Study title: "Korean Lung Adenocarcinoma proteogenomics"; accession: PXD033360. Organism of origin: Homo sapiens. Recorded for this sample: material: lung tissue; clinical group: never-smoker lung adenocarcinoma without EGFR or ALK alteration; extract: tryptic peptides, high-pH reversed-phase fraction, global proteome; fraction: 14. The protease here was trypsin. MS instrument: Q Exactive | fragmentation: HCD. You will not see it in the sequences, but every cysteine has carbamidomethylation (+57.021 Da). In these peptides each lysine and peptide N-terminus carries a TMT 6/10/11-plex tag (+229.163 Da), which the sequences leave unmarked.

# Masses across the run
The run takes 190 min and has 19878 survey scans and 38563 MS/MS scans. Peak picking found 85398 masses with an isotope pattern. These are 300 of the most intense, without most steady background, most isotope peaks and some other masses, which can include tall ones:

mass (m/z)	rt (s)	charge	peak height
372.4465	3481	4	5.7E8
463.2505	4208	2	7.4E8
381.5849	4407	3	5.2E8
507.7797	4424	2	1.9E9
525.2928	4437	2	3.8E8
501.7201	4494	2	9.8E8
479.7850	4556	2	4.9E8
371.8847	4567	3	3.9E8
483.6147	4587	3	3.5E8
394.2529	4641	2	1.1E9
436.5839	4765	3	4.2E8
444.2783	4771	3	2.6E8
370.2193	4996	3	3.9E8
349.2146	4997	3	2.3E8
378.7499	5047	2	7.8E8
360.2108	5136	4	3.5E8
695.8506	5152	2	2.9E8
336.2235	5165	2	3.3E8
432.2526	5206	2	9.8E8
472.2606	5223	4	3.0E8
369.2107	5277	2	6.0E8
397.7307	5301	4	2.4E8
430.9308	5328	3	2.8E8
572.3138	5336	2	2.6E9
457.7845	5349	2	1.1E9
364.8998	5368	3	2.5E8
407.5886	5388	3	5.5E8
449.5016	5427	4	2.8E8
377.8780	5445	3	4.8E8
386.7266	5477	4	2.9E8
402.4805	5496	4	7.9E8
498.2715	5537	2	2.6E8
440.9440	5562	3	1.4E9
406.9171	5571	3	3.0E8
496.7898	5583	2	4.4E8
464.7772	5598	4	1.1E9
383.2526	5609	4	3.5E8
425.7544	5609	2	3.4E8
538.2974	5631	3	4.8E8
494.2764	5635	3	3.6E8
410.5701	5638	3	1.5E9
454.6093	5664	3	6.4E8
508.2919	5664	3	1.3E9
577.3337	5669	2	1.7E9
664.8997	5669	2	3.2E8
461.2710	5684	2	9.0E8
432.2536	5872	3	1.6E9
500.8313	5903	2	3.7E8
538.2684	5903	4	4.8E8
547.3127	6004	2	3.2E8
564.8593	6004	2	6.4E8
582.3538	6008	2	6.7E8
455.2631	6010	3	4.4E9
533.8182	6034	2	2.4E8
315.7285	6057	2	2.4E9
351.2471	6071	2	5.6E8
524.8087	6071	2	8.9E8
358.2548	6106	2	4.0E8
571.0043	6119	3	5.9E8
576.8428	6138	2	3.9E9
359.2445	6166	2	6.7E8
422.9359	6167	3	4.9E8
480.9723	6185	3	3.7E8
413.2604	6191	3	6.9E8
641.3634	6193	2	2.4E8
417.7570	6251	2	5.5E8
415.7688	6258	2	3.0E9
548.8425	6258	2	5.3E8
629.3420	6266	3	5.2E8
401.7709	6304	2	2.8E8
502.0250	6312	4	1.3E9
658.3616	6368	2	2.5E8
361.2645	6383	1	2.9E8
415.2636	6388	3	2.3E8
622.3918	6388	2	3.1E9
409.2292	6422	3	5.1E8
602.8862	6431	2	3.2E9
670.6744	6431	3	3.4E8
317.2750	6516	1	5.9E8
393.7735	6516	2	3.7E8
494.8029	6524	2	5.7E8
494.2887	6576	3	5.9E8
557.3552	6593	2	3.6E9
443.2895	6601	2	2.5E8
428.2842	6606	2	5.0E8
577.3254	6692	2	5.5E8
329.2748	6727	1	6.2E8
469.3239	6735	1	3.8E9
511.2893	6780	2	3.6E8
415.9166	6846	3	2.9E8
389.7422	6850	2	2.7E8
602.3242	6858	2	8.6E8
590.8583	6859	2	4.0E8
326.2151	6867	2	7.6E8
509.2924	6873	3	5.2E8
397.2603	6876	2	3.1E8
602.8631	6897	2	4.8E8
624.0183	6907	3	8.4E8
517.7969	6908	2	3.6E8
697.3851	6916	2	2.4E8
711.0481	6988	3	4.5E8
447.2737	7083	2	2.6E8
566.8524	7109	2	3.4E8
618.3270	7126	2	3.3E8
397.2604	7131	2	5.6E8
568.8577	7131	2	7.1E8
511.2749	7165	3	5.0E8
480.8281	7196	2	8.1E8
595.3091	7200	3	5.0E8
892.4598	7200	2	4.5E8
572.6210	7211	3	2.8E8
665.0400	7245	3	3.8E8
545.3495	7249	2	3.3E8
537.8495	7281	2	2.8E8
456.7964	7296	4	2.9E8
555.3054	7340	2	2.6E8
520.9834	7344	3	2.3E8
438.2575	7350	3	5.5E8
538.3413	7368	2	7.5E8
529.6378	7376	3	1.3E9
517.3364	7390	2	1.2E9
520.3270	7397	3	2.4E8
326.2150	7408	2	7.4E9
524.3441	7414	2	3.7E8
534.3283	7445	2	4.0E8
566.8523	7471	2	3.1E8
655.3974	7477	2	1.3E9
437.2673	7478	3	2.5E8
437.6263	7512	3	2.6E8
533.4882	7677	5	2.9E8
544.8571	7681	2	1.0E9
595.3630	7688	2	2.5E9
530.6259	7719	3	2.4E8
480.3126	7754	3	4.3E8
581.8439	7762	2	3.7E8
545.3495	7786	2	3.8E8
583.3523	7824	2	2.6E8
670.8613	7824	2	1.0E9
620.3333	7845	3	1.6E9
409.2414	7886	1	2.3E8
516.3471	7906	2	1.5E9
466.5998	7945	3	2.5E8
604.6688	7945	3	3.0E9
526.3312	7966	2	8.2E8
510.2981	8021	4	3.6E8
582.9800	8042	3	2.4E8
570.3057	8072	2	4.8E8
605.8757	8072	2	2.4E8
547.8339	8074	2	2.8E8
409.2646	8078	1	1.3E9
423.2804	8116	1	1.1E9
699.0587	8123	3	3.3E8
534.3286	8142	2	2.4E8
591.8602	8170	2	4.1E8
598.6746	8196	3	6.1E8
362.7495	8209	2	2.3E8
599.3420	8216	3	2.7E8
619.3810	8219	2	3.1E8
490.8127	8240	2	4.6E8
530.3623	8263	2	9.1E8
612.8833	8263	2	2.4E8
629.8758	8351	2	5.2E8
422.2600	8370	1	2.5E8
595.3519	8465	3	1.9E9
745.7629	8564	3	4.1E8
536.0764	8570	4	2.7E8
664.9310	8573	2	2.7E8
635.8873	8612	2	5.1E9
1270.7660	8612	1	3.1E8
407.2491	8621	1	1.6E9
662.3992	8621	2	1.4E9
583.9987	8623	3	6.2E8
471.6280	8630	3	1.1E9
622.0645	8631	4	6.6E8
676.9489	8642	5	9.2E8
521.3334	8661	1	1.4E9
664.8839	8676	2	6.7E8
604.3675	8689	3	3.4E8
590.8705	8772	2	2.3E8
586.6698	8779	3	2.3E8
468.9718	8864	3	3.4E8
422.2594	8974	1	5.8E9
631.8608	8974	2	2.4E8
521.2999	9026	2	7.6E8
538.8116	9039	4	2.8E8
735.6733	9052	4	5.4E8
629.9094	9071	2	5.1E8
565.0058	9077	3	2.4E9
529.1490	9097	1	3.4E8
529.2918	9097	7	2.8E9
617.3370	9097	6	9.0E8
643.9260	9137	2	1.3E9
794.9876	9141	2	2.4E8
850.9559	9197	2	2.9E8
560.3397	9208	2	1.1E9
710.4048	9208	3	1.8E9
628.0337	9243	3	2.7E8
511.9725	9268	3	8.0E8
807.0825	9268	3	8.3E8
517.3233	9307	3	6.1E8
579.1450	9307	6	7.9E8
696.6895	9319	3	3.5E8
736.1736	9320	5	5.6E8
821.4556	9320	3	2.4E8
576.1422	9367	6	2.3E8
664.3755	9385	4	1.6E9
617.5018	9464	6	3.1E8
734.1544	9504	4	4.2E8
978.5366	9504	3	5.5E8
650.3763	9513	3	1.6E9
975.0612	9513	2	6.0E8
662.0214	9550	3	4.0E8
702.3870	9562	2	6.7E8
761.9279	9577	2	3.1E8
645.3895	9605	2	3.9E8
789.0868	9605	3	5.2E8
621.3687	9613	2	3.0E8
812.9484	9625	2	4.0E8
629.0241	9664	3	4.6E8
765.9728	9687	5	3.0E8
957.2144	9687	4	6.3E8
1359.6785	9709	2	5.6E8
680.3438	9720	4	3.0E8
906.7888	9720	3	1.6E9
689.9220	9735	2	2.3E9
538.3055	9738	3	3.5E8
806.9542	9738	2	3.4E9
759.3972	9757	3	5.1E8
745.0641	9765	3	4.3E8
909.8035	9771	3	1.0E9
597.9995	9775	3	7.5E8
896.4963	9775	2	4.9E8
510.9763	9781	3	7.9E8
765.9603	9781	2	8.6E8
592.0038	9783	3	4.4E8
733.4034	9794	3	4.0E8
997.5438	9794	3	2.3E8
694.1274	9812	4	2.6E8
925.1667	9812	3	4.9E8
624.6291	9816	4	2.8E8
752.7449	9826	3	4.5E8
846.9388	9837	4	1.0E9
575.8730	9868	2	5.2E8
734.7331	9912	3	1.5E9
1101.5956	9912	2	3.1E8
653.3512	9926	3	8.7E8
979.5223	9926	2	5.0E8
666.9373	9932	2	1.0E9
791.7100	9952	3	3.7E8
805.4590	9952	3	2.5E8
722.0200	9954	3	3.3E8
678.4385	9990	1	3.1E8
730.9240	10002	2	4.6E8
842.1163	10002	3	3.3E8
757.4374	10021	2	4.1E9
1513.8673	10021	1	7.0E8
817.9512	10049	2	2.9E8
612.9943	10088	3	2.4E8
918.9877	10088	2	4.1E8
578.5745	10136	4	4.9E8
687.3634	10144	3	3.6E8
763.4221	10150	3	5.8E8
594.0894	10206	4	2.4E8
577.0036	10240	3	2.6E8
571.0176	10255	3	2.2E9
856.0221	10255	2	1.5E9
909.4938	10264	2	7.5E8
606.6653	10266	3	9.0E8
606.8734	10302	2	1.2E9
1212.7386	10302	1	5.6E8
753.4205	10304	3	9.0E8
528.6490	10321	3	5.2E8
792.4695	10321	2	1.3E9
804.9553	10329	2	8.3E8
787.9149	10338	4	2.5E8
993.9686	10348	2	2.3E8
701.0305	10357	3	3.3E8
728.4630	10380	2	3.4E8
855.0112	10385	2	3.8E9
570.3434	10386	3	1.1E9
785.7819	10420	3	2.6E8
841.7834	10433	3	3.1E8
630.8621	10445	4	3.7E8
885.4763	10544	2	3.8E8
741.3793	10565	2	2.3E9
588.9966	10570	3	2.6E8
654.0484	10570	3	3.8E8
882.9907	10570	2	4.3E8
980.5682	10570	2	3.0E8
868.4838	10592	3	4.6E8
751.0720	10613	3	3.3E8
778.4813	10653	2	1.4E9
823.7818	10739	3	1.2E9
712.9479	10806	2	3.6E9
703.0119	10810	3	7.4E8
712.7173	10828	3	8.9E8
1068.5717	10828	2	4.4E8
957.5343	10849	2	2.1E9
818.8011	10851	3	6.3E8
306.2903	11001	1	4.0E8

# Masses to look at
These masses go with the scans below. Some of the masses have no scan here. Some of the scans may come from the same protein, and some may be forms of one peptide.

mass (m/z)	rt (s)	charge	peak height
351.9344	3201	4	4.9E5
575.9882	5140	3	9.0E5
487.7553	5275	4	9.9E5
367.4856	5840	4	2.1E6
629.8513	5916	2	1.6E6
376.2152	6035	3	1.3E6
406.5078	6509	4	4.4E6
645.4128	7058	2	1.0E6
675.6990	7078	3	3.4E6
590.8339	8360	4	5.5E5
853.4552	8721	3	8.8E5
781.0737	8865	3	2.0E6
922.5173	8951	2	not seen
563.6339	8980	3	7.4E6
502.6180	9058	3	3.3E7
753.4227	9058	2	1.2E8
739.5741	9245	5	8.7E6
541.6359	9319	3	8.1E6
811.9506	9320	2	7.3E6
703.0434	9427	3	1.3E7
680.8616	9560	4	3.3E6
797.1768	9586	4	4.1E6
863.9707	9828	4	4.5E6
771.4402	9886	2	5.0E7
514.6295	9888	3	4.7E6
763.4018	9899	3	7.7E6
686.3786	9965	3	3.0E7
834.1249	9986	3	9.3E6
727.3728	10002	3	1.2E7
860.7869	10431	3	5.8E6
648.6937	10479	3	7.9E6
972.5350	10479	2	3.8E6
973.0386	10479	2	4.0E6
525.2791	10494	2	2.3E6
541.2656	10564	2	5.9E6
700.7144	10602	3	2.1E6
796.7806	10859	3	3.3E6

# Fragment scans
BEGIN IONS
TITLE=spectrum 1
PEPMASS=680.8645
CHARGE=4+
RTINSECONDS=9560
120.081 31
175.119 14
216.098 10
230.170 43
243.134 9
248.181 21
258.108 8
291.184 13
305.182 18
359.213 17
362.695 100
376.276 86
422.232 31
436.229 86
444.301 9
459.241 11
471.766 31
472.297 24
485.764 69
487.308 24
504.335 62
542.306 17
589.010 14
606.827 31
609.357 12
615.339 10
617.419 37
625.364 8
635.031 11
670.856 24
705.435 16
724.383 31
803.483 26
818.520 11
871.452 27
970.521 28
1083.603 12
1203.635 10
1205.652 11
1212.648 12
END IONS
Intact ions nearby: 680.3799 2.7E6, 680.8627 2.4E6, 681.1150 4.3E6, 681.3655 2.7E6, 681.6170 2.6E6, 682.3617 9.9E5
Marked peaks:
362.695	b4(2+)
376.276	y1
436.229	b5(2+)
485.764	b6(2+)
504.335	y2
230.170	whole tag
617.419	y3
606.827	b8(2+)
724.383	b4
120.081	F immonium
970.521	b6
871.452	b5
803.483	y5
487.308	y2-NH3
670.856	b9(2+)
472.297	b2
305.182	b3(2+)
542.306	b7(2+)
359.213	b1
1083.603	b7
1212.648	b8
609.357	b3
216.098	int NT
243.134	int LE
444.301	a2
258.108	int EQ
Potential peptides:
#1 EIHDFVLEQFNTSQGELQK: 99%
Source protein: Phosphatidylinositol 4-kinase alpha (PI4KA, P42356)

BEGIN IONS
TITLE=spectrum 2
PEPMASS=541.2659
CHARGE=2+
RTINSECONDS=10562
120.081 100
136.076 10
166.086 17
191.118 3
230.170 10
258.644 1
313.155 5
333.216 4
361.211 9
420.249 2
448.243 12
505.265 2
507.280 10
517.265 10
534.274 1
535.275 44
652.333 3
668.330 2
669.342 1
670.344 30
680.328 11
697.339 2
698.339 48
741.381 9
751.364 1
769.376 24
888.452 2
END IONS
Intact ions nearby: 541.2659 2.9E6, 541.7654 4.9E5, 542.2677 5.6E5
Marked peaks:
120.081	F immonium
698.339	b4
535.275	b3
670.344	a4
769.376	b5
166.086	y1
448.243	b2
680.328	b4-H2O
230.170	whole tag
517.265	b3-H2O
136.076	Y immonium
507.280	a3
741.381	a5
361.211	b1
313.155	y2
333.216	a1
420.249	a2
751.364	b5-H2O
Potential peptides:
#1 MSSYAFF: 99%
Source protein: High mobility group protein B1 (HMGB1, P09429) (or a close relative)

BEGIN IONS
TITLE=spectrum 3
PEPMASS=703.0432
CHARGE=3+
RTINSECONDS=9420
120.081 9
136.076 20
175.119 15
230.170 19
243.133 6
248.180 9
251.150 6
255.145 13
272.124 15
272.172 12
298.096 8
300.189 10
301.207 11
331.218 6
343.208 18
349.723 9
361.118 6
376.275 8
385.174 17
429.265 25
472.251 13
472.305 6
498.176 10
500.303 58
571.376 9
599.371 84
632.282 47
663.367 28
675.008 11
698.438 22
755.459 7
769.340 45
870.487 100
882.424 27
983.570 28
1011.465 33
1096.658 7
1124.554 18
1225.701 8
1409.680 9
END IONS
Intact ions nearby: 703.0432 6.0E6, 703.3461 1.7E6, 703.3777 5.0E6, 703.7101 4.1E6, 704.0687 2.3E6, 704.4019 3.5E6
Marked peaks:
870.487	b7
599.371	b4
500.303	b3
632.282	y5
769.340	y6
1011.465	y8
983.570	b8
882.424	y7
429.265	b2
698.438	b5
230.170	whole tag
343.208	y3
1124.554	y9
385.174	y6(2+)
272.124	int VGD
175.119	y1
255.145	y2-NH3
472.251	y4
272.172	y2
301.207	b1
498.176	int HCEA
1409.680	y12
571.376	a4
1225.701	b10
298.096	int HC
1096.658	b9
755.459	b6
243.133	int LE
472.305	a3
361.118	int CEA
251.150	int LH
Potential peptides:
#1 AQAVVGDLLELHCEAPR: 99%
Source protein: Fc receptor-like protein 5 (FCRL5, Q96RD9)

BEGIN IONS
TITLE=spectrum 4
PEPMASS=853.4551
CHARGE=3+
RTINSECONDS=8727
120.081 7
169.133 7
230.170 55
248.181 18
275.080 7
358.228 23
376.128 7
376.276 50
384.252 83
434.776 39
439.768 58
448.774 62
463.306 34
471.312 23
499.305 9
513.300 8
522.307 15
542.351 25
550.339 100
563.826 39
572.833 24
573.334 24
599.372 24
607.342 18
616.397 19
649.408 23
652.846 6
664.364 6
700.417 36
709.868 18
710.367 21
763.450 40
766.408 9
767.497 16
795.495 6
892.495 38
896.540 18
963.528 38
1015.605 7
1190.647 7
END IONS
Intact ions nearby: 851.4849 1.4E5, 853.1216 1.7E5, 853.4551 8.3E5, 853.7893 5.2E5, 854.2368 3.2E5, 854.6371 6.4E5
Marked peaks:
550.339	y3
230.170	whole tag
376.276	y1
763.450	y5
892.495	y6
963.528	y7
463.306	y2
542.351	b3
599.372	b4
649.408	y4
358.228	b1
471.312	b2
896.540	b7-CH4SO
275.080	int CN
120.081	F immonium
1190.647	y9
376.128	int TCN
795.495	b6-CH4SO
Potential peptides:
#1 QLAGM(ox)ITFTCNLAENVSSK: 90%
Source protein: Conserved oligomeric Golgi complex subunit 4 (COG4, Q9H9E3)

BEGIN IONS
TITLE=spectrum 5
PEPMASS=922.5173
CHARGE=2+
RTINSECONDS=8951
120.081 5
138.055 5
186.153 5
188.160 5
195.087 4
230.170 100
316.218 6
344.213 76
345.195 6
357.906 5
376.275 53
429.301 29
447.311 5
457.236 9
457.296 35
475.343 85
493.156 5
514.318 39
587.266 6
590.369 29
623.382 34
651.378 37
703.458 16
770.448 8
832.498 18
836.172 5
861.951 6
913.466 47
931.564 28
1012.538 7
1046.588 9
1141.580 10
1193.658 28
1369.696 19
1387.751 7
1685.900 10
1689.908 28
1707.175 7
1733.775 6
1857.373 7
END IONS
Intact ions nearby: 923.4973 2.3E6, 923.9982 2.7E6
Marked peaks:
230.170	whole tag
475.343	y2
344.213	b1
376.275	y1
913.466	b6
514.318	b3
651.378	b4
457.296	b2
623.382	a4
429.301	a2
590.369	y3
931.564	y6
1193.658	y8
1369.696	b10
832.498	y5
703.458	y4
1141.580	b8
1046.588	y7
457.236	b6(2+)
1012.538	b7
1387.751	y10
316.218	a1
120.081	F immonium
195.087	int GH
Potential peptides:
#1 NIGHFDVEIDVK: 99%
Source protein: Adenosylhomocysteinase (AHCY, P23526)

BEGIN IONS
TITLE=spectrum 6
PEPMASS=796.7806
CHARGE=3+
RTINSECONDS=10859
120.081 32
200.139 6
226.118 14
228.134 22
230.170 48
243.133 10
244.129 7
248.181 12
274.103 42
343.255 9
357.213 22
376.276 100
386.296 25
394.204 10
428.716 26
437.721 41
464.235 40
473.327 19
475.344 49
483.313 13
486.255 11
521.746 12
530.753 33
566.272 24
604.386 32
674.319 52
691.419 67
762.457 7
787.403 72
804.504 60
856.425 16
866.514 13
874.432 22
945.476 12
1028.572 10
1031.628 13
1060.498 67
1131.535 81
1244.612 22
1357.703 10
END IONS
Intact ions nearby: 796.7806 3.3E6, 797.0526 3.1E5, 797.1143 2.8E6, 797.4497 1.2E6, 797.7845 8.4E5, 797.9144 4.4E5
Marked peaks:
376.276	y1
1131.535	b9
787.403	b5
1060.498	b8
691.419	y4
804.504	y5
674.319	b4
475.344	y2
230.170	whole tag
274.103	int SAD
604.386	y3
1244.612	b10
228.134	int LN
874.432	b6
856.425	b6-H2O
1031.628	y7
945.476	b7
1357.703	b11
200.139	int LN-CO
Potential peptides:
#1 AEEDLSADALLNILSEVK: 99%
Source protein: Ubiquitin-like modifier-activating enzyme 6 (UBA6, A0AVT1)

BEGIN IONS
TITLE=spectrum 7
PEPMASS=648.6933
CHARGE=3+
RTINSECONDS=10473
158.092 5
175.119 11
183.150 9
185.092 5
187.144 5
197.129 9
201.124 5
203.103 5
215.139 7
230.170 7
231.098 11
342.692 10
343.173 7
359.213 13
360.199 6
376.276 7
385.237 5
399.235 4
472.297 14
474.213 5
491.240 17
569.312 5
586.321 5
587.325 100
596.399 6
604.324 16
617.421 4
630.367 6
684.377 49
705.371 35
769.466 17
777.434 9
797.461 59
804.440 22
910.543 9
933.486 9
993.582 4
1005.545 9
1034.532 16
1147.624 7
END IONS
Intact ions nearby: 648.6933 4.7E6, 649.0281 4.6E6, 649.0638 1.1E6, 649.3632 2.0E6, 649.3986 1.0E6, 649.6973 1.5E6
Marked peaks:
587.325	b3
797.461	b5
684.377	b4
705.371	y6
804.440	y7
491.240	y4
769.466	a5
1034.532	y9
604.324	y5
472.297	b2
359.213	b1
231.098	int TE
175.119	y1
197.129	int LT-H2O
933.486	y8
910.543	b6
215.139	int LT
343.173	y3-NH3
230.170	whole tag
1147.624	y10
360.199	y3
474.213	y4-NH3
569.312	b3-H2O
203.103	int TE-CO
187.144	int LT-CO
158.092	y1-NH3
201.124	int VT
993.582	b7-H2O
Potential peptides:
#1 ELDPILTEVTLMNAR: 99%
Source protein: Conserved oligomeric Golgi complex subunit 4 (COG4, Q9H9E3)
Likely co-fragmented peptide: GLTEFVEPIIQIK/3 at m/z 649.06, with y1 376.276, y3 617.421, b4 630.367, b5 777.434, b7 1005.545

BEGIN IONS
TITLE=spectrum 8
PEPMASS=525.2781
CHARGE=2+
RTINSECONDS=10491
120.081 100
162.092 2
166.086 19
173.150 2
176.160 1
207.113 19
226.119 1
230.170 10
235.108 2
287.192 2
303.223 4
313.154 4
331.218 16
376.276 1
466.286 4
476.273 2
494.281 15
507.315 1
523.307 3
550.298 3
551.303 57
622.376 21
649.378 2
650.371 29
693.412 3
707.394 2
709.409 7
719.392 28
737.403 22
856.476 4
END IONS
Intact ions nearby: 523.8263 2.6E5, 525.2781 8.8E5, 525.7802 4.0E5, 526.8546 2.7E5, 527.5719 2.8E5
Marked peaks:
120.081	F immonium
551.303	b3
650.371	b4
719.392	b5-H2O
737.403	b5
622.376	a4
207.113	int SF-CO
166.086	y1
331.218	b1
494.281	b2
230.170	whole tag
709.409	a5
466.286	a2
303.223	a1
313.154	y2
523.307	a3
235.108	int SF
476.273	b2-H2O
Potential peptides:
#1 TYGVSFF: 99%
Source protein: Talin-1 (TLN1, Q9Y490) (or a close relative)

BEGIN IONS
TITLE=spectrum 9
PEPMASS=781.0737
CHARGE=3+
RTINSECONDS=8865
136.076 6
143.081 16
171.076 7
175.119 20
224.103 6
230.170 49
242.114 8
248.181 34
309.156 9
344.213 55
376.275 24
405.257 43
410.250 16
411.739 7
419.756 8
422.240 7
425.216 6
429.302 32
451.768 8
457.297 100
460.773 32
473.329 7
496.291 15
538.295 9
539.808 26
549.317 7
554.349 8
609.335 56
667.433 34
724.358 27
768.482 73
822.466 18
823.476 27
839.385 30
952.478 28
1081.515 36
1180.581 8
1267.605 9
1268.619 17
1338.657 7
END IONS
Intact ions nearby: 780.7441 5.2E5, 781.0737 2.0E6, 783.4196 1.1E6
Marked peaks:
457.297	b2
609.335	y5
344.213	b1
230.170	whole tag
1081.515	y9
667.433	b4
429.302	a2
839.385	y7
952.478	y8
724.358	y6
175.119	y1
1268.619	y11 isotope
538.295	y4
1267.605	y11
1180.581	y10
554.349	b3
1338.657	y12
425.216	y3
136.076	Y immonium
Potential peptides:
#1 NLPIM(ox)STASVEIDDALYSR selected as M+1: 99%
Source protein: Ubiquitin-like modifier-activating enzyme 6 (UBA6, A0AVT1)

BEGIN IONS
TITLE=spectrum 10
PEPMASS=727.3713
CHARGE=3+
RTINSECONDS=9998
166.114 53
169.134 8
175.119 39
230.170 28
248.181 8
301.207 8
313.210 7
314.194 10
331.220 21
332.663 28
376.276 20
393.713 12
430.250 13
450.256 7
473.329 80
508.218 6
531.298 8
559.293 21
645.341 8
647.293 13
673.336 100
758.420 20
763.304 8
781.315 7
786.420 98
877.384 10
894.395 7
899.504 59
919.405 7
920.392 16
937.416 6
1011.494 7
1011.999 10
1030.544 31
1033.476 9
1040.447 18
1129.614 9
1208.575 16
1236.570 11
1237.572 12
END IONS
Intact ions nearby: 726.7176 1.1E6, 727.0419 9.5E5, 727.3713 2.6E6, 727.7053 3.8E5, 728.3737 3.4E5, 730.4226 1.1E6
Marked peaks:
673.336	b4
786.420	b5
899.504	b6
166.114	y2(2+)
175.119	y1
1030.544	b7
332.663	y5(2+)
230.170	whole tag
559.293	b3
331.220	y2
758.420	a5
920.392	y8-NH3
430.250	b2
647.293	y5-NH3
314.194	y2-NH3
1033.476	y9-NH3
1129.614	b8
531.298	a3
301.207	b1
645.341	a4
919.405	y8-H2O
313.210	y2-H2O
937.416	y8
Potential peptides:
#1 AEENLLMVLGTDMSDRR selected as M+1: 99%
Source protein: Conserved oligomeric Golgi complex subunit 4 (COG4, Q9H9E3)

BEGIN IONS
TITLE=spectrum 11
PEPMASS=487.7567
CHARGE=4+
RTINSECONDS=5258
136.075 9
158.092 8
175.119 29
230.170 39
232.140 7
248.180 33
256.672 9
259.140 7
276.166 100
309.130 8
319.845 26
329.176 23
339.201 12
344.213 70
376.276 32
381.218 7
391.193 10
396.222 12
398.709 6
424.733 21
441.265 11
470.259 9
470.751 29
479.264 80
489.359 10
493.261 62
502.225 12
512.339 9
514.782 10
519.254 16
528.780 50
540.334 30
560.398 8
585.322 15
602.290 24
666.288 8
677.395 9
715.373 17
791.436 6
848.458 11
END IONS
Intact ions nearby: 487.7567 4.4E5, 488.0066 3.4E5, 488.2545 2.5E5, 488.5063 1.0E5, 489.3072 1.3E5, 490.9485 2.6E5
Marked peaks:
276.166	y2
344.213	b1
493.261	b7(2+)
528.780	b8(2+)
230.170	whole tag
540.334	b3
175.119	y1
602.290	y5-CH4SO
329.176	b7(3+)
424.733	b6(2+)
715.373	y6-CH4SO
519.254	y4
585.322	b9(2+)
396.222	b5(2+)
339.201	b4(2+)
502.225	y4-NH3
848.458	b6
441.265	b2
391.193	y3
677.395	b4
512.339	a3
158.092	y1-NH3
666.288	y5
309.130	int HNG
259.140	y2-NH3
791.436	b5
Potential peptides:
#1 NPVHNGHALLM(ox)QDTR: 99%
Source protein: Bifunctional 3'-phosphoadenosine 5'-phosphosulfate synthase 2 (PAPSS2, O95340)

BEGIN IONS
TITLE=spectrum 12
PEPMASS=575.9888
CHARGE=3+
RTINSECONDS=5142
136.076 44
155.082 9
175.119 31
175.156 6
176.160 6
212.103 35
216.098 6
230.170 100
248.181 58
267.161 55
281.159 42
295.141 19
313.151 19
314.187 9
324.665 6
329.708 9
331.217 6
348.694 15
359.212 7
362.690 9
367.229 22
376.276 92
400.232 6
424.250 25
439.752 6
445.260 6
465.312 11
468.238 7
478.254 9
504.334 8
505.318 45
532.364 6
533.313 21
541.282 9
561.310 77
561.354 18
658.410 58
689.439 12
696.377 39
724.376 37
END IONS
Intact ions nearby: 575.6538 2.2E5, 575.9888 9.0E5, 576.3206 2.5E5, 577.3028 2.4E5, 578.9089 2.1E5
Marked peaks:
230.170	whole tag
376.276	y1
561.310	b3
505.318	y2
136.076	Y immonium
281.159	b3(2+)
696.377	a4
724.376	b4
212.103	int PN
424.250	b2
367.229	b1
533.313	a3
295.141	int PNT-H2O
313.151	int PNT
689.439	y4
362.690	b4(2+)
468.238	b6(2+)
216.098	int NT
Potential peptides:
#1 HGHYPNTIAEK selected as M+1: 99%
Source protein: Phosphoinositide 3-kinase adapter protein 1 (PIK3AP1, Q6ZUJ8)

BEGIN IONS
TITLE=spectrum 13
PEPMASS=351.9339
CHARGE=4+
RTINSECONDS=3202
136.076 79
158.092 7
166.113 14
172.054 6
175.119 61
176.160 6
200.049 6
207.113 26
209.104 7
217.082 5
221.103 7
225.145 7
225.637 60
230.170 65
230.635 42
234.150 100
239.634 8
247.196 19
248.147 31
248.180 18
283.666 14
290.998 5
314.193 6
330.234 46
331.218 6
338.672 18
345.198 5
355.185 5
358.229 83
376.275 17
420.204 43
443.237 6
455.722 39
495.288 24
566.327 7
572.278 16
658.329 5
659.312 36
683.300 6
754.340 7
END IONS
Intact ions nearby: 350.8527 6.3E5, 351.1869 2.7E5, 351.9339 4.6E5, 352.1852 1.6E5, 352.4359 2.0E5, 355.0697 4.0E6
Marked peaks:
358.229	b1
136.076	Y immonium
230.170	whole tag
175.119	y1
330.234	a1
420.204	y6(2+)
230.635	y3(2+)
455.722	y7(2+)
659.312	y5-NH3
248.147	b2(2+)
495.288	b2
338.672	y5(2+)
572.278	y4-NH3
283.666	b3(2+)
166.113	y2(2+)
239.634	b2-NH3(2+)
158.092	y1-NH3
566.327	b3
209.104	int HA
314.193	y2-NH3
443.237	y3-NH3
331.218	y2
217.082	int SE
658.329	y5-H2O
Potential peptides:
#1 QHAYSEERR: 99%
Source protein: Serine/threonine-protein kinase RIO3 (RIOK3, O14730)

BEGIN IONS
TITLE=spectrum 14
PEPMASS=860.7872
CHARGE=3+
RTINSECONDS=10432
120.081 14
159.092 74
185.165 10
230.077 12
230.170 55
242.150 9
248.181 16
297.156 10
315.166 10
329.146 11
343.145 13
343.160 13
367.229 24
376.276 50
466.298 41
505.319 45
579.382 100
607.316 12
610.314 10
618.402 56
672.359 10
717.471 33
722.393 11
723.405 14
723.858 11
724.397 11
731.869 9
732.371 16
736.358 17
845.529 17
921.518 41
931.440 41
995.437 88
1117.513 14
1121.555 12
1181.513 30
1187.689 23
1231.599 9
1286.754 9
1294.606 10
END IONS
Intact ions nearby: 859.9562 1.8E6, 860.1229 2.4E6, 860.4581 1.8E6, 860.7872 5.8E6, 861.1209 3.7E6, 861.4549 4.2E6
Marked peaks:
995.437	b7
159.092	W immonium
618.402	y3
230.170	whole tag
376.276	y1
505.319	y2
931.440	b7-CH4SO
717.471	y4
1181.513	b8
1187.689	y9
736.358	b4
845.529	y5
1117.513	b8-CH4SO
343.160	int GGDL
607.316	b3
230.077	int GGD
329.146	int VGGD
1294.606	b9
672.359	b4-CH4SO
1286.754	y10
242.150	int LQ
Potential peptides:
#1 M(ox)VMESGDWLVGGDLQVLEK: 65%
#2 MVM(ox)ESGDWLVGGDLQVLEK: 35%
The site of the modification is ambiguous.
Source protein: Bifunctional 3'-phosphoadenosine 5'-phosphosulfate synthase 2 (PAPSS2, O95340)

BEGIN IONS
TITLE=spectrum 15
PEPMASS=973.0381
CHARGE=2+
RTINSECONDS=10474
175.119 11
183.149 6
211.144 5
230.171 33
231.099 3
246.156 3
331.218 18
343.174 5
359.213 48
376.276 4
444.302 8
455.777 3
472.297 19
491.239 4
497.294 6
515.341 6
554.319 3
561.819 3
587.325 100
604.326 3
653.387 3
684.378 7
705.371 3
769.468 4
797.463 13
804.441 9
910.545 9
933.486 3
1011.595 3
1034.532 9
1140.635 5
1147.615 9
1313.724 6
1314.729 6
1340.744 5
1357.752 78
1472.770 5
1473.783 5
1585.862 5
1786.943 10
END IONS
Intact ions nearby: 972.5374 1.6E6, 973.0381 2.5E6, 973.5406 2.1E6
Marked peaks:
587.325	b3
1357.752	y12
359.213	b1
230.171	whole tag
472.297	b2
331.218	a1
797.463	b5
175.119	y1
804.441	y7
1147.615	y10
910.545	b6
1034.532	y9
444.302	a2
684.378	b4
183.149	int PI-CO
1473.783	y13 isotope
1340.744	b10
211.144	int PI
343.174	y3-NH3
1585.862	y14
1140.635	b8
1472.770	y13
769.468	a5
491.239	y4
246.156	y2
933.486	y8
653.387	int PILTEV
554.319	int PILTE
705.371	y6
604.326	y5
231.099	int TE
1011.595	b7
Potential peptides:
#1 ELDPILTEVTLMNAR selected as M+1: 99%
Source protein: Conserved oligomeric Golgi complex subunit 4 (COG4, Q9H9E3)

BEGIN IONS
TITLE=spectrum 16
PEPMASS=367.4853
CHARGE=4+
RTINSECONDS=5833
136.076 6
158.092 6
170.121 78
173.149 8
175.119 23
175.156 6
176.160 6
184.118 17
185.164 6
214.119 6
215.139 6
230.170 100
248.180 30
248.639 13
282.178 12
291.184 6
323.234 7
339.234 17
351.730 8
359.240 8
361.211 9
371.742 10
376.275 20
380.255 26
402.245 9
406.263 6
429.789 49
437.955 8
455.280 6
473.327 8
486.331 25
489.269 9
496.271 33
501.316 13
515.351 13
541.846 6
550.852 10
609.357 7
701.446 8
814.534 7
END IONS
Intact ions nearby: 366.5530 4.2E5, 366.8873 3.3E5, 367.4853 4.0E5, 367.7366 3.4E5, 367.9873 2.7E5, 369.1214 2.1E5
Marked peaks:
230.170	whole tag
429.789	y5(2+)
496.271	b2
380.255	y4(2+)
486.331	y6(2+)
376.275	y1
339.234	a1
184.118	b1(2+)
515.351	y2-NH3
248.639	b2(2+)
550.852	y7(2+)
371.742	y4-NH3(2+)
323.234	y3(2+)
609.357	b3
541.846	y7-H2O(2+)
Potential peptides:
#1 HELVNIRK: 99%
Source protein: Tudor domain-containing protein 7 (TDRD7, Q8NHU6)

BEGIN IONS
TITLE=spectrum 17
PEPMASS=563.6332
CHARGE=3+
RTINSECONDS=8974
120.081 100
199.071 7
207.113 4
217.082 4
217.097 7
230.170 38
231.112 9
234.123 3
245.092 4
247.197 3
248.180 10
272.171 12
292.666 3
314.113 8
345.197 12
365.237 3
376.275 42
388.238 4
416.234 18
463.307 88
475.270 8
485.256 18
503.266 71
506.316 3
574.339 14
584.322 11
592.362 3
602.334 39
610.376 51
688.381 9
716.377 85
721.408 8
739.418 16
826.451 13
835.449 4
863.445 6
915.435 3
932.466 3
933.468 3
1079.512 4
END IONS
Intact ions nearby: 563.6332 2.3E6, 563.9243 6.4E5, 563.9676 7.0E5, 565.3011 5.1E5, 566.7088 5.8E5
Marked peaks:
120.081	F immonium
463.307	y2
716.377	b5
503.266	b3
610.376	y3
376.275	y1
602.334	b4
230.170	whole tag
416.234	b2
485.256	b3-H2O
739.418	y4
574.339	a4
826.451	y5
345.197	b1
584.322	b4-H2O
688.381	a5
475.270	a3
721.408	y4-H2O
199.071	int SE-H2O
863.445	b6
388.238	a2
835.449	a6
217.082	int SE
1079.512	b8
933.468	b7-H2O isotope
932.466	b7-H2O
592.362	y3-H2O
Potential peptides:
#1 DASVNFSEFSK: 99%
Source protein: High mobility group protein B1 (HMGB1, P09429)

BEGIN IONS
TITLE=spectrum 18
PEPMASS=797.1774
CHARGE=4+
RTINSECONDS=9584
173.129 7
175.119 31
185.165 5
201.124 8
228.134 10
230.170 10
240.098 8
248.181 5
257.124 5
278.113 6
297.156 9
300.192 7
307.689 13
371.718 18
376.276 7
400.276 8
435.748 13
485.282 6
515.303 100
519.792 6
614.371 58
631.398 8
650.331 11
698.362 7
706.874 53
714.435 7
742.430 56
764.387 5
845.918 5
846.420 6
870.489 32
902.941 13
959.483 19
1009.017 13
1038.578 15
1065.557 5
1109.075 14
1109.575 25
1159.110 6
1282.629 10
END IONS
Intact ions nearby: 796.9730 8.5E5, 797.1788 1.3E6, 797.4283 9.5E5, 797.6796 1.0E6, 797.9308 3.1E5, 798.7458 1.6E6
Marked peaks:
515.303	b3
614.371	b4
742.430	b5
706.874	y11(2+)
870.489	b6
175.119	y1
1109.575	y18(2+) isotope
959.483	y15(2+)
1038.578	b8-H2O
1109.075	y18(2+)
1009.017	y16(2+)
902.941	y14(2+)
650.331	y10(2+)
1282.629	y10-NH3
230.170	whole tag
228.134	int VQ
201.124	int SL
400.276	b2
300.192	int VSL
698.362	y11-NH3(2+)
714.435	a5
173.129	int SL-CO
846.420	y13(2+) isotope
278.113	int NY
257.124	int QQ
1065.557	y17(2+)
764.387	y12(2+)
845.918	y13(2+)
Potential peptides:
#1 GIDVQQVSLVINYDLPTNRENYIHR: 99%
Source protein: Eukaryotic initiation factor 4A-II (EIF4A2, Q14240) (or a close relative)

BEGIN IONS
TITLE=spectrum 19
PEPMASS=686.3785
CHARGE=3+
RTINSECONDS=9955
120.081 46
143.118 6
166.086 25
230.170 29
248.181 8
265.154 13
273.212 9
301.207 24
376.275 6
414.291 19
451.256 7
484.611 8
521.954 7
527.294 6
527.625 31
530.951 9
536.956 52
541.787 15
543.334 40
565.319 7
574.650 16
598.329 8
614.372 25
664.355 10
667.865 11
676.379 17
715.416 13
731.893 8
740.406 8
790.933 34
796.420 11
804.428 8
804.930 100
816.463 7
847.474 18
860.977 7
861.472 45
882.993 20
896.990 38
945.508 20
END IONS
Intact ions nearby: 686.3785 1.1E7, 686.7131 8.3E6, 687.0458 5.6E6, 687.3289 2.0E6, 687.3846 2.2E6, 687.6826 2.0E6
Marked peaks:
804.930	b12(2+)
120.081	F immonium
861.472	b13(2+)
543.334	b3
896.990	b14(2+)
230.170	whole tag
614.372	b4
166.086	y1
301.207	b1
945.508	b7
414.291	b2
676.379	b10(2+)
541.787	b8(2+)
265.154	y2
715.416	b5
796.420	b12-NH3(2+)
667.865	b10-NH3(2+)
273.212	a1
740.406	b11(2+)
731.893	b11-NH3(2+)
598.329	b9(2+)
816.463	b6
527.294	int IRQE
Potential peptides:
#1 ALEATTEHIRQELAVF: 99%
Source protein: Talin-1 (TLN1, Q9Y490)

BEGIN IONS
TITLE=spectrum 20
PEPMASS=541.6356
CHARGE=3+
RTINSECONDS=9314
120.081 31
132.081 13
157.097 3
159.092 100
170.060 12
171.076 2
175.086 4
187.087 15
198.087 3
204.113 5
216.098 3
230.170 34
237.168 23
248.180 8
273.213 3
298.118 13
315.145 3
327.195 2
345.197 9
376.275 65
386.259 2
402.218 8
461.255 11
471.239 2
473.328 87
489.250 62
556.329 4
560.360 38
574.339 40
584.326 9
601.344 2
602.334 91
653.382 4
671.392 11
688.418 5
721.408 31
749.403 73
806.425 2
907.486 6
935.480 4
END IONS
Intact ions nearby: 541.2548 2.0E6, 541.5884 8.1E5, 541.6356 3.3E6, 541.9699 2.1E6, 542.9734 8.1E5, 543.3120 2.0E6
Marked peaks:
159.092	W immonium
602.334	b4
473.328	y2
749.403	b5
376.275	y1
489.250	b3
574.339	a4
560.360	y3
230.170	whole tag
120.081	F immonium
721.408	a5
237.168	y2(2+)
671.392	y4-NH3
461.255	a3
584.326	b4-H2O
345.197	b1
402.218	b2
907.486	a6
688.418	y4
935.480	b6
315.145	int WQ
198.087	int QS-H2O
216.098	int QS
471.239	b3-H2O
Potential peptides:
#1 DGSLFWQSPK: 99%
Source protein: Ubiquitin-like modifier-activating enzyme 6 (UBA6, A0AVT1)

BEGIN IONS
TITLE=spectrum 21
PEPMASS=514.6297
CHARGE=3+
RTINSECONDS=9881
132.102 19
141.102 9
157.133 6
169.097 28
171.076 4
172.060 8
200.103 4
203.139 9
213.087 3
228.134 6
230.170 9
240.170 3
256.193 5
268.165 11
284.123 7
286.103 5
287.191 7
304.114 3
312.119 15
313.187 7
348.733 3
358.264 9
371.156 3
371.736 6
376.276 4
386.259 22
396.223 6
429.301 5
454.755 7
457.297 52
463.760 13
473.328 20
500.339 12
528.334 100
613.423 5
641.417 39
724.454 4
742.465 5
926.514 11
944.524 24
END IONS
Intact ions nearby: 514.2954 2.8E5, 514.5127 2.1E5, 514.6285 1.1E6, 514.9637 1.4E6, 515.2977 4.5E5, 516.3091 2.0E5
Marked peaks:
528.334	b4
457.297	b3
641.417	b5
169.097	int PA
944.524	b8
386.259	b2
132.102	y1
500.339	a4
926.514	b8-H2O
268.165	int PAV
141.102	int PA-CO
230.170	whole tag
203.139	y2
358.264	a2
284.123	int DPA
287.191	b1
313.187	y3-H2O
396.223	int PAVQ
228.134	int VQ
429.301	a3
286.103	int TSD-H2O
742.465	b6
613.423	a5
724.454	b6-H2O
200.103	int QA
304.114	int TSD
213.087	int DP
371.156	int SDPA
Potential peptides:
#1 GVAALTSDPAVQAI: 99%
Source protein: Talin-1 (TLN1, Q9Y490)

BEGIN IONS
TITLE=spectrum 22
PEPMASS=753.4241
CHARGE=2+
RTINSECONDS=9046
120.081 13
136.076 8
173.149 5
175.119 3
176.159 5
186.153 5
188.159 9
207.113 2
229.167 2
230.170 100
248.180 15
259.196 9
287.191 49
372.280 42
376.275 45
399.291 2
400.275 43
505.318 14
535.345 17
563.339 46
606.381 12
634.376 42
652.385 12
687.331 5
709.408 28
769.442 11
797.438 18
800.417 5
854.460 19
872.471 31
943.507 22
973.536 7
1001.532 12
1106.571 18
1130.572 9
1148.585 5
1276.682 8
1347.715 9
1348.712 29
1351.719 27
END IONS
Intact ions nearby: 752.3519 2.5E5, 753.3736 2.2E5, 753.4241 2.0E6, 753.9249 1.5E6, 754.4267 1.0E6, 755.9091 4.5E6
Marked peaks:
230.170	whole tag
287.191	b1
563.339	b3
376.275	y1
400.275	b2
634.376	b4
372.280	a2
872.471	y5
709.408	y4
943.507	y6
854.460	b6
797.438	b5
1106.571	y7
535.345	a3
505.318	y2
120.081	F immonium
652.385	y3
606.381	a4
1001.532	b7
769.442	a5
1130.572	b8
259.196	a1
136.076	Y immonium
973.536	a7
Potential peptides:
#1 GIYAYGFEK: 99%
Source protein: Eukaryotic initiation factor 4A-II (EIF4A2, Q14240) (or a close relative)

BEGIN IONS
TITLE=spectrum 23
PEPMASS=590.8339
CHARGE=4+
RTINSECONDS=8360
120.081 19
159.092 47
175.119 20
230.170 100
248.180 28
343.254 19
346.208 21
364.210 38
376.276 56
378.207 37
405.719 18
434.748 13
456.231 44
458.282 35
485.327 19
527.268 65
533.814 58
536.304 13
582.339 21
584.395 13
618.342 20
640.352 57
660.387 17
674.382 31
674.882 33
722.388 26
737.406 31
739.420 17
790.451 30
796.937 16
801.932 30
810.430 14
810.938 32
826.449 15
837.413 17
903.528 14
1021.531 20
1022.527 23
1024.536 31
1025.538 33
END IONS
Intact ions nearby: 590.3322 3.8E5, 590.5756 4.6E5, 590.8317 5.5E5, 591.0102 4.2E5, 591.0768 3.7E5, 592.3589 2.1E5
Marked peaks:
230.170	whole tag
527.268	y5
533.814	b8(2+)
640.352	y6
159.092	W immonium
456.231	y4
674.882	b11(2+) isotope
810.938	b13(2+)
674.382	b11(2+)
801.932	b13-H2O(2+)
722.388	y7-NH3
582.339	b9(2+)
175.119	y1
1021.531	y19-NH3(2+)
485.327	b3
739.420	y7
826.449	y8
584.395	b4
Potential peptides:
#1 ALAVNPRDPPSWSVLAGHSR selected as M+1: 90%
Source protein: Talin-1 (TLN1, Q9Y490)

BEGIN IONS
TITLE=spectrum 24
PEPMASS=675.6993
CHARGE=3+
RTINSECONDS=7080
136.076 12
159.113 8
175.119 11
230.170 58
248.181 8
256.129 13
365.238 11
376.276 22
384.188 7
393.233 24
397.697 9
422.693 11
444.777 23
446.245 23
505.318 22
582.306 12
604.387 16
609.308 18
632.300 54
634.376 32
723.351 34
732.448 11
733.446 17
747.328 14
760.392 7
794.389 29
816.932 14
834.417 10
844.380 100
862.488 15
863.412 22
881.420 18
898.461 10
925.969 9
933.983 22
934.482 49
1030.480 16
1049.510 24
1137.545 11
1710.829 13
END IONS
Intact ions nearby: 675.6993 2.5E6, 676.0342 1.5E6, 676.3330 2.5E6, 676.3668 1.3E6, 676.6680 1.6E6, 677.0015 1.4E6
Marked peaks:
230.170	whole tag
634.376	b3
393.233	b1
444.777	y5(2+)
376.276	y1
505.318	y2
733.446	b4
604.387	y3
862.488	b5
816.932	y11(2+)
136.076	Y immonium
582.306	y7(2+)
732.448	y4
365.238	a1
1137.545	b7
760.392	y10(2+)
Potential peptides:
#1 YLQVECDRQVEK: 99%
Source protein: Conserved oligomeric Golgi complex subunit 4 (COG4, Q9H9E3)

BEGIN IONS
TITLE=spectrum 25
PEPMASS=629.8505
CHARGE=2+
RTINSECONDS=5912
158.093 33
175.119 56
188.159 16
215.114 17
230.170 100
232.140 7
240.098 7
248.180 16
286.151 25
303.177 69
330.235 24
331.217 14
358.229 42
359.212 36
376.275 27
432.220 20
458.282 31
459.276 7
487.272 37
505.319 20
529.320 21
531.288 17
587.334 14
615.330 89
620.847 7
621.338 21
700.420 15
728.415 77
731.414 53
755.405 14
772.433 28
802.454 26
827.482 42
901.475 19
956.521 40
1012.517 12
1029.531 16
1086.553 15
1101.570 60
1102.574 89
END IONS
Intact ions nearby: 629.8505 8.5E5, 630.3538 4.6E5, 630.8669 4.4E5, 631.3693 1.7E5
Marked peaks:
230.170	whole tag
615.330	b3
728.415	b4
303.177	y3
175.119	y1
358.229	b1
827.482	b5
956.521	b6
487.272	b2
158.093	y1-NH3
772.433	y7
286.151	y3-NH3
330.235	a1
621.338	precursor-NH3(2+)
432.220	y4
901.475	y8
215.114	y2-NH3
531.288	y5
700.420	a4
587.334	a3
755.405	y7-NH3
232.140	y2
620.847	precursor-H2O(2+)
459.276	a2
Potential peptides:
#1 QEQLVEAGR: 99%
Source protein: Talin-1 (TLN1, Q9Y490)

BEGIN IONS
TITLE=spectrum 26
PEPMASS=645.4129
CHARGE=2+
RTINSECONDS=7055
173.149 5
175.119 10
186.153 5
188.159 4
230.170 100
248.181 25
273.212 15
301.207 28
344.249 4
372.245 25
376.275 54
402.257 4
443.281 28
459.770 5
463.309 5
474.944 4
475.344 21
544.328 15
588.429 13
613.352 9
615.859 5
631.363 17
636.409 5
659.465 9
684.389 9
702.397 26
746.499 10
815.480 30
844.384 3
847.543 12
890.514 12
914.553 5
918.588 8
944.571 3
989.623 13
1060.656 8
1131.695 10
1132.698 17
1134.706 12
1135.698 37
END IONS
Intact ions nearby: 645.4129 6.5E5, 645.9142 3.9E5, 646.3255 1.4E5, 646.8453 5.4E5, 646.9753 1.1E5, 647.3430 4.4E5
Marked peaks:
230.170	whole tag
376.275	y1
815.480	b7
301.207	b1
443.281	b3
702.397	b6
372.245	b2
475.344	y2
631.363	b5
544.328	b4
273.212	a1
588.429	y3
989.623	y8
847.543	y6
746.499	y5
613.352	b5-H2O
684.389	b6-H2O
659.465	y4
918.588	y7
914.553	b8
636.409	precursor-H2O(2+)
344.249	a2
Potential peptides:
#1 AAATSALVK: 99%
Source protein: Talin-1 (TLN1, Q9Y490) (or a close relative)

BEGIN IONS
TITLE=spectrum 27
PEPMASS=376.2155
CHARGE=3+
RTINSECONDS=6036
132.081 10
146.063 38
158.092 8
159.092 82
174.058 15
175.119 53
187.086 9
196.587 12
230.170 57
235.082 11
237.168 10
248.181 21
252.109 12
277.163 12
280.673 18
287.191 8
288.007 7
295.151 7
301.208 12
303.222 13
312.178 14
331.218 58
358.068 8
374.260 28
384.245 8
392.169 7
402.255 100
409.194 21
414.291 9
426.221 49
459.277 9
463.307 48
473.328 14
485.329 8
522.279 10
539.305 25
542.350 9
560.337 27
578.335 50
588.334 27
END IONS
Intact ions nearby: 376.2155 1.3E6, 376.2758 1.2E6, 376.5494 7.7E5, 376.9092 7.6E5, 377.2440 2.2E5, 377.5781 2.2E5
Marked peaks:
402.255	b2
159.092	W immonium
331.218	b1
230.170	whole tag
175.119	y1
426.221	y3
374.260	a2
560.337	a3
588.334	b3
539.305	y4
409.194	y3-NH3
312.178	y2
303.222	a1
252.109	int NH
522.279	y4-NH3
158.092	y1-NH3
384.245	b2-H2O
295.151	y2-NH3
Potential peptides:
#1 TAWLNHR: 99%
Source protein: SH3 domain-binding protein 4 (SH3BP4, Q9P0V3)

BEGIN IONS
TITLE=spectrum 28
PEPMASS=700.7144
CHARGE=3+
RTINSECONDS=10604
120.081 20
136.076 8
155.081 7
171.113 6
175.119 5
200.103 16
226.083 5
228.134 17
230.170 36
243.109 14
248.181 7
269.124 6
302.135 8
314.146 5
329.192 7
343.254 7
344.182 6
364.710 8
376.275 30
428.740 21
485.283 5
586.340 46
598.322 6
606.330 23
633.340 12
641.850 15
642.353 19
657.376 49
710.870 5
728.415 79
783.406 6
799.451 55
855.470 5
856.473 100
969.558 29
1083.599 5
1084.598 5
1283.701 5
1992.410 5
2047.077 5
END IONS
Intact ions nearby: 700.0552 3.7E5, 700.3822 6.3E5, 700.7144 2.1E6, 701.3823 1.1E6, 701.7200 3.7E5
Marked peaks:
856.473	b7
728.415	b5
799.451	b6
657.376	b4
586.340	b3
230.170	whole tag
969.558	b8
228.134	int LN
200.103	int QA
243.109	int NQ
302.135	int ATE
343.254	b1
344.182	int TEL
171.113	int GL
1084.598	b9 isotope
1083.599	b9
314.146	int NQA
Potential peptides:
#1 LNEAAAGLNQAATELVQAS: 90%
Source protein: Talin-1 (TLN1, Q9Y490)

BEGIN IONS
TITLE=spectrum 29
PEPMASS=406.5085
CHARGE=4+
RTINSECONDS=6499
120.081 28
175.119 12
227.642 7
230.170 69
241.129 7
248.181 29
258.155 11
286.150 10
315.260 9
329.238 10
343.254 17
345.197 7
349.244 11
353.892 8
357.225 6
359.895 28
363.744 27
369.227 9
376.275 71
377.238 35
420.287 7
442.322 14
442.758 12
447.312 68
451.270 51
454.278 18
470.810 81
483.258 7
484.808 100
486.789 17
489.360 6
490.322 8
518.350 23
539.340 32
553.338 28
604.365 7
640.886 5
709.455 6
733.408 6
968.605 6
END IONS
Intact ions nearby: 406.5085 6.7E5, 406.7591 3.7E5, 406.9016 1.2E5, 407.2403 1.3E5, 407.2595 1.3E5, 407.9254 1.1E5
Marked peaks:
484.808	b6(2+)
376.275	y1
230.170	whole tag
447.312	y2
553.338	b7(2+)
363.744	b4(2+)
518.350	y3
343.254	b1
442.322	b2
315.260	a1
369.227	b7(3+)
420.287	b5(2+)
968.605	b6
709.455	b4-NH3
640.886	y9(2+)
Potential peptides:
#1 LVQRLEHAAK: 99%
Source protein: Talin-1 (TLN1, Q9Y490)

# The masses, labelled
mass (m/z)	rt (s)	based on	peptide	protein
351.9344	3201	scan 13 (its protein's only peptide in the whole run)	QHAYSEERR	RIOK3 (rests on one peptide)
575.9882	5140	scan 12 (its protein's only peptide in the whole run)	HGHYPNTIAEK selected as M+1	PIK3AP1 (rests on one peptide)
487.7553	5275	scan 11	NPVHNGHALLM(ox)QDTR	PAPSS2
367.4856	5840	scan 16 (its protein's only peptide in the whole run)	HELVNIRK	TDRD7 (rests on one peptide)
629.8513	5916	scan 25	QEQLVEAGR	TLN1
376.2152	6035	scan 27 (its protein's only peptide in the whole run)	TAWLNHR	SH3BP4 (rests on one peptide)
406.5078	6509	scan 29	LVQRLEHAAK	TLN1
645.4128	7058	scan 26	AAATSALVK	TLN1 (or a close relative)
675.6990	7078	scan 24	YLQVECDRQVEK	COG4
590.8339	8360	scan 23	ALAVNPRDPPSWSVLAGHSR selected as M+1	TLN1
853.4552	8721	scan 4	QLAGM(ox)ITFTCNLAENVSSK	COG4
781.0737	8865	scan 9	NLPIM(ox)STASVEIDDALYSR selected as M+1	UBA6
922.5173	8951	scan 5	NIGHFDVEIDVK	AHCY
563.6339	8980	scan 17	DASVNFSEFSK	HMGB1
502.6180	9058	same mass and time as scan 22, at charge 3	GIYAYGFEK	EIF4A2 (or a close relative)
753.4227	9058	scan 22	GIYAYGFEK	EIF4A2 (or a close relative)
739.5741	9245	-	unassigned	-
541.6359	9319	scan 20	DGSLFWQSPK	UBA6
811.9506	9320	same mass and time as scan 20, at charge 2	DGSLFWQSPK	UBA6
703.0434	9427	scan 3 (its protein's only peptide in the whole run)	AQAVVGDLLELHCEAPR	FCRL5 (rests on one peptide)
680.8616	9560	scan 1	EIHDFVLEQFNTSQGELQK	PI4KA
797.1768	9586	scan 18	GIDVQQVSLVINYDLPTNRENYIHR	EIF4A2 (or a close relative)
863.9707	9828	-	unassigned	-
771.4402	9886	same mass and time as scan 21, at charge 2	GVAALTSDPAVQAI	TLN1
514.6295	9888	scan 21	GVAALTSDPAVQAI	TLN1
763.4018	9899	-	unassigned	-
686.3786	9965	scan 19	ALEATTEHIRQELAVF	TLN1
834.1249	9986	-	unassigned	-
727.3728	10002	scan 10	AEENLLMVLGTDMSDRR selected as M+1	COG4
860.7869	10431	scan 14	M(ox)VMESGDWLVGGDLQVLEK (site uncertain)	PAPSS2
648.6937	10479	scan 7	ELDPILTEVTLMNAR	COG4
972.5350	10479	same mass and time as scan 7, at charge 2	ELDPILTEVTLMNAR	COG4
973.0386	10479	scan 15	ELDPILTEVTLMNAR selected as M+1	COG4
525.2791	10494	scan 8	TYGVSFF	TLN1 (or a close relative)
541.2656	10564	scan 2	MSSYAFF	HMGB1 (or a close relative)
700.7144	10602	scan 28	LNEAAAGLNQAATELVQAS	TLN1
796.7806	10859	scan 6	AEEDLSADALLNILSEVK	UBA6

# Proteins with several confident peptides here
- Scans 2 and 17: 2 peptides of High mobility group protein B1 (HMGB1, P09429). These scans cover residues 13-19 and 33-43 of its 215 residues. 1 of the peptides could also come from a close relative.
- Scans 4, 7, 10, 15 and 24: 4 peptides of Conserved oligomeric Golgi complex subunit 4 (COG4, Q9H9E3). These scans cover residues 93-111, 247-263, 305-316 and 351-365 of its 785 residues.
- Scans 6, 9 and 20: 3 peptides of Ubiquitin-like modifier-activating enzyme 6 (UBA6, A0AVT1). These scans cover residues 28-46, 730-739 and 774-791 of its 1052 residues.
- Scans 8, 19, 21, 23, 25, 26, 28 and 29: 8 peptides of Talin-1 (TLN1, Q9Y490). These scans cover residues 307-313, 733-741, 913-922, 1137-1150, 1242-1260, 1619-1638, 2145-2160 and 2353-2361 of its 2541 residues. 2 of the peptides could also come from a close relative.
- Scans 11 and 14: 2 peptides of Bifunctional 3'-phosphoadenosine 5'-phosphosulfate synthase 2 (PAPSS2, O95340). These scans cover residues 358-376 and 412-426 of its 614 residues.
- Scans 18 and 22: 2 peptides of Eukaryotic initiation factor 4A-II (EIF4A2, Q14240). These scans cover residues 47-55 and 336-360 of its 407 residues. Each could also come from a close relative.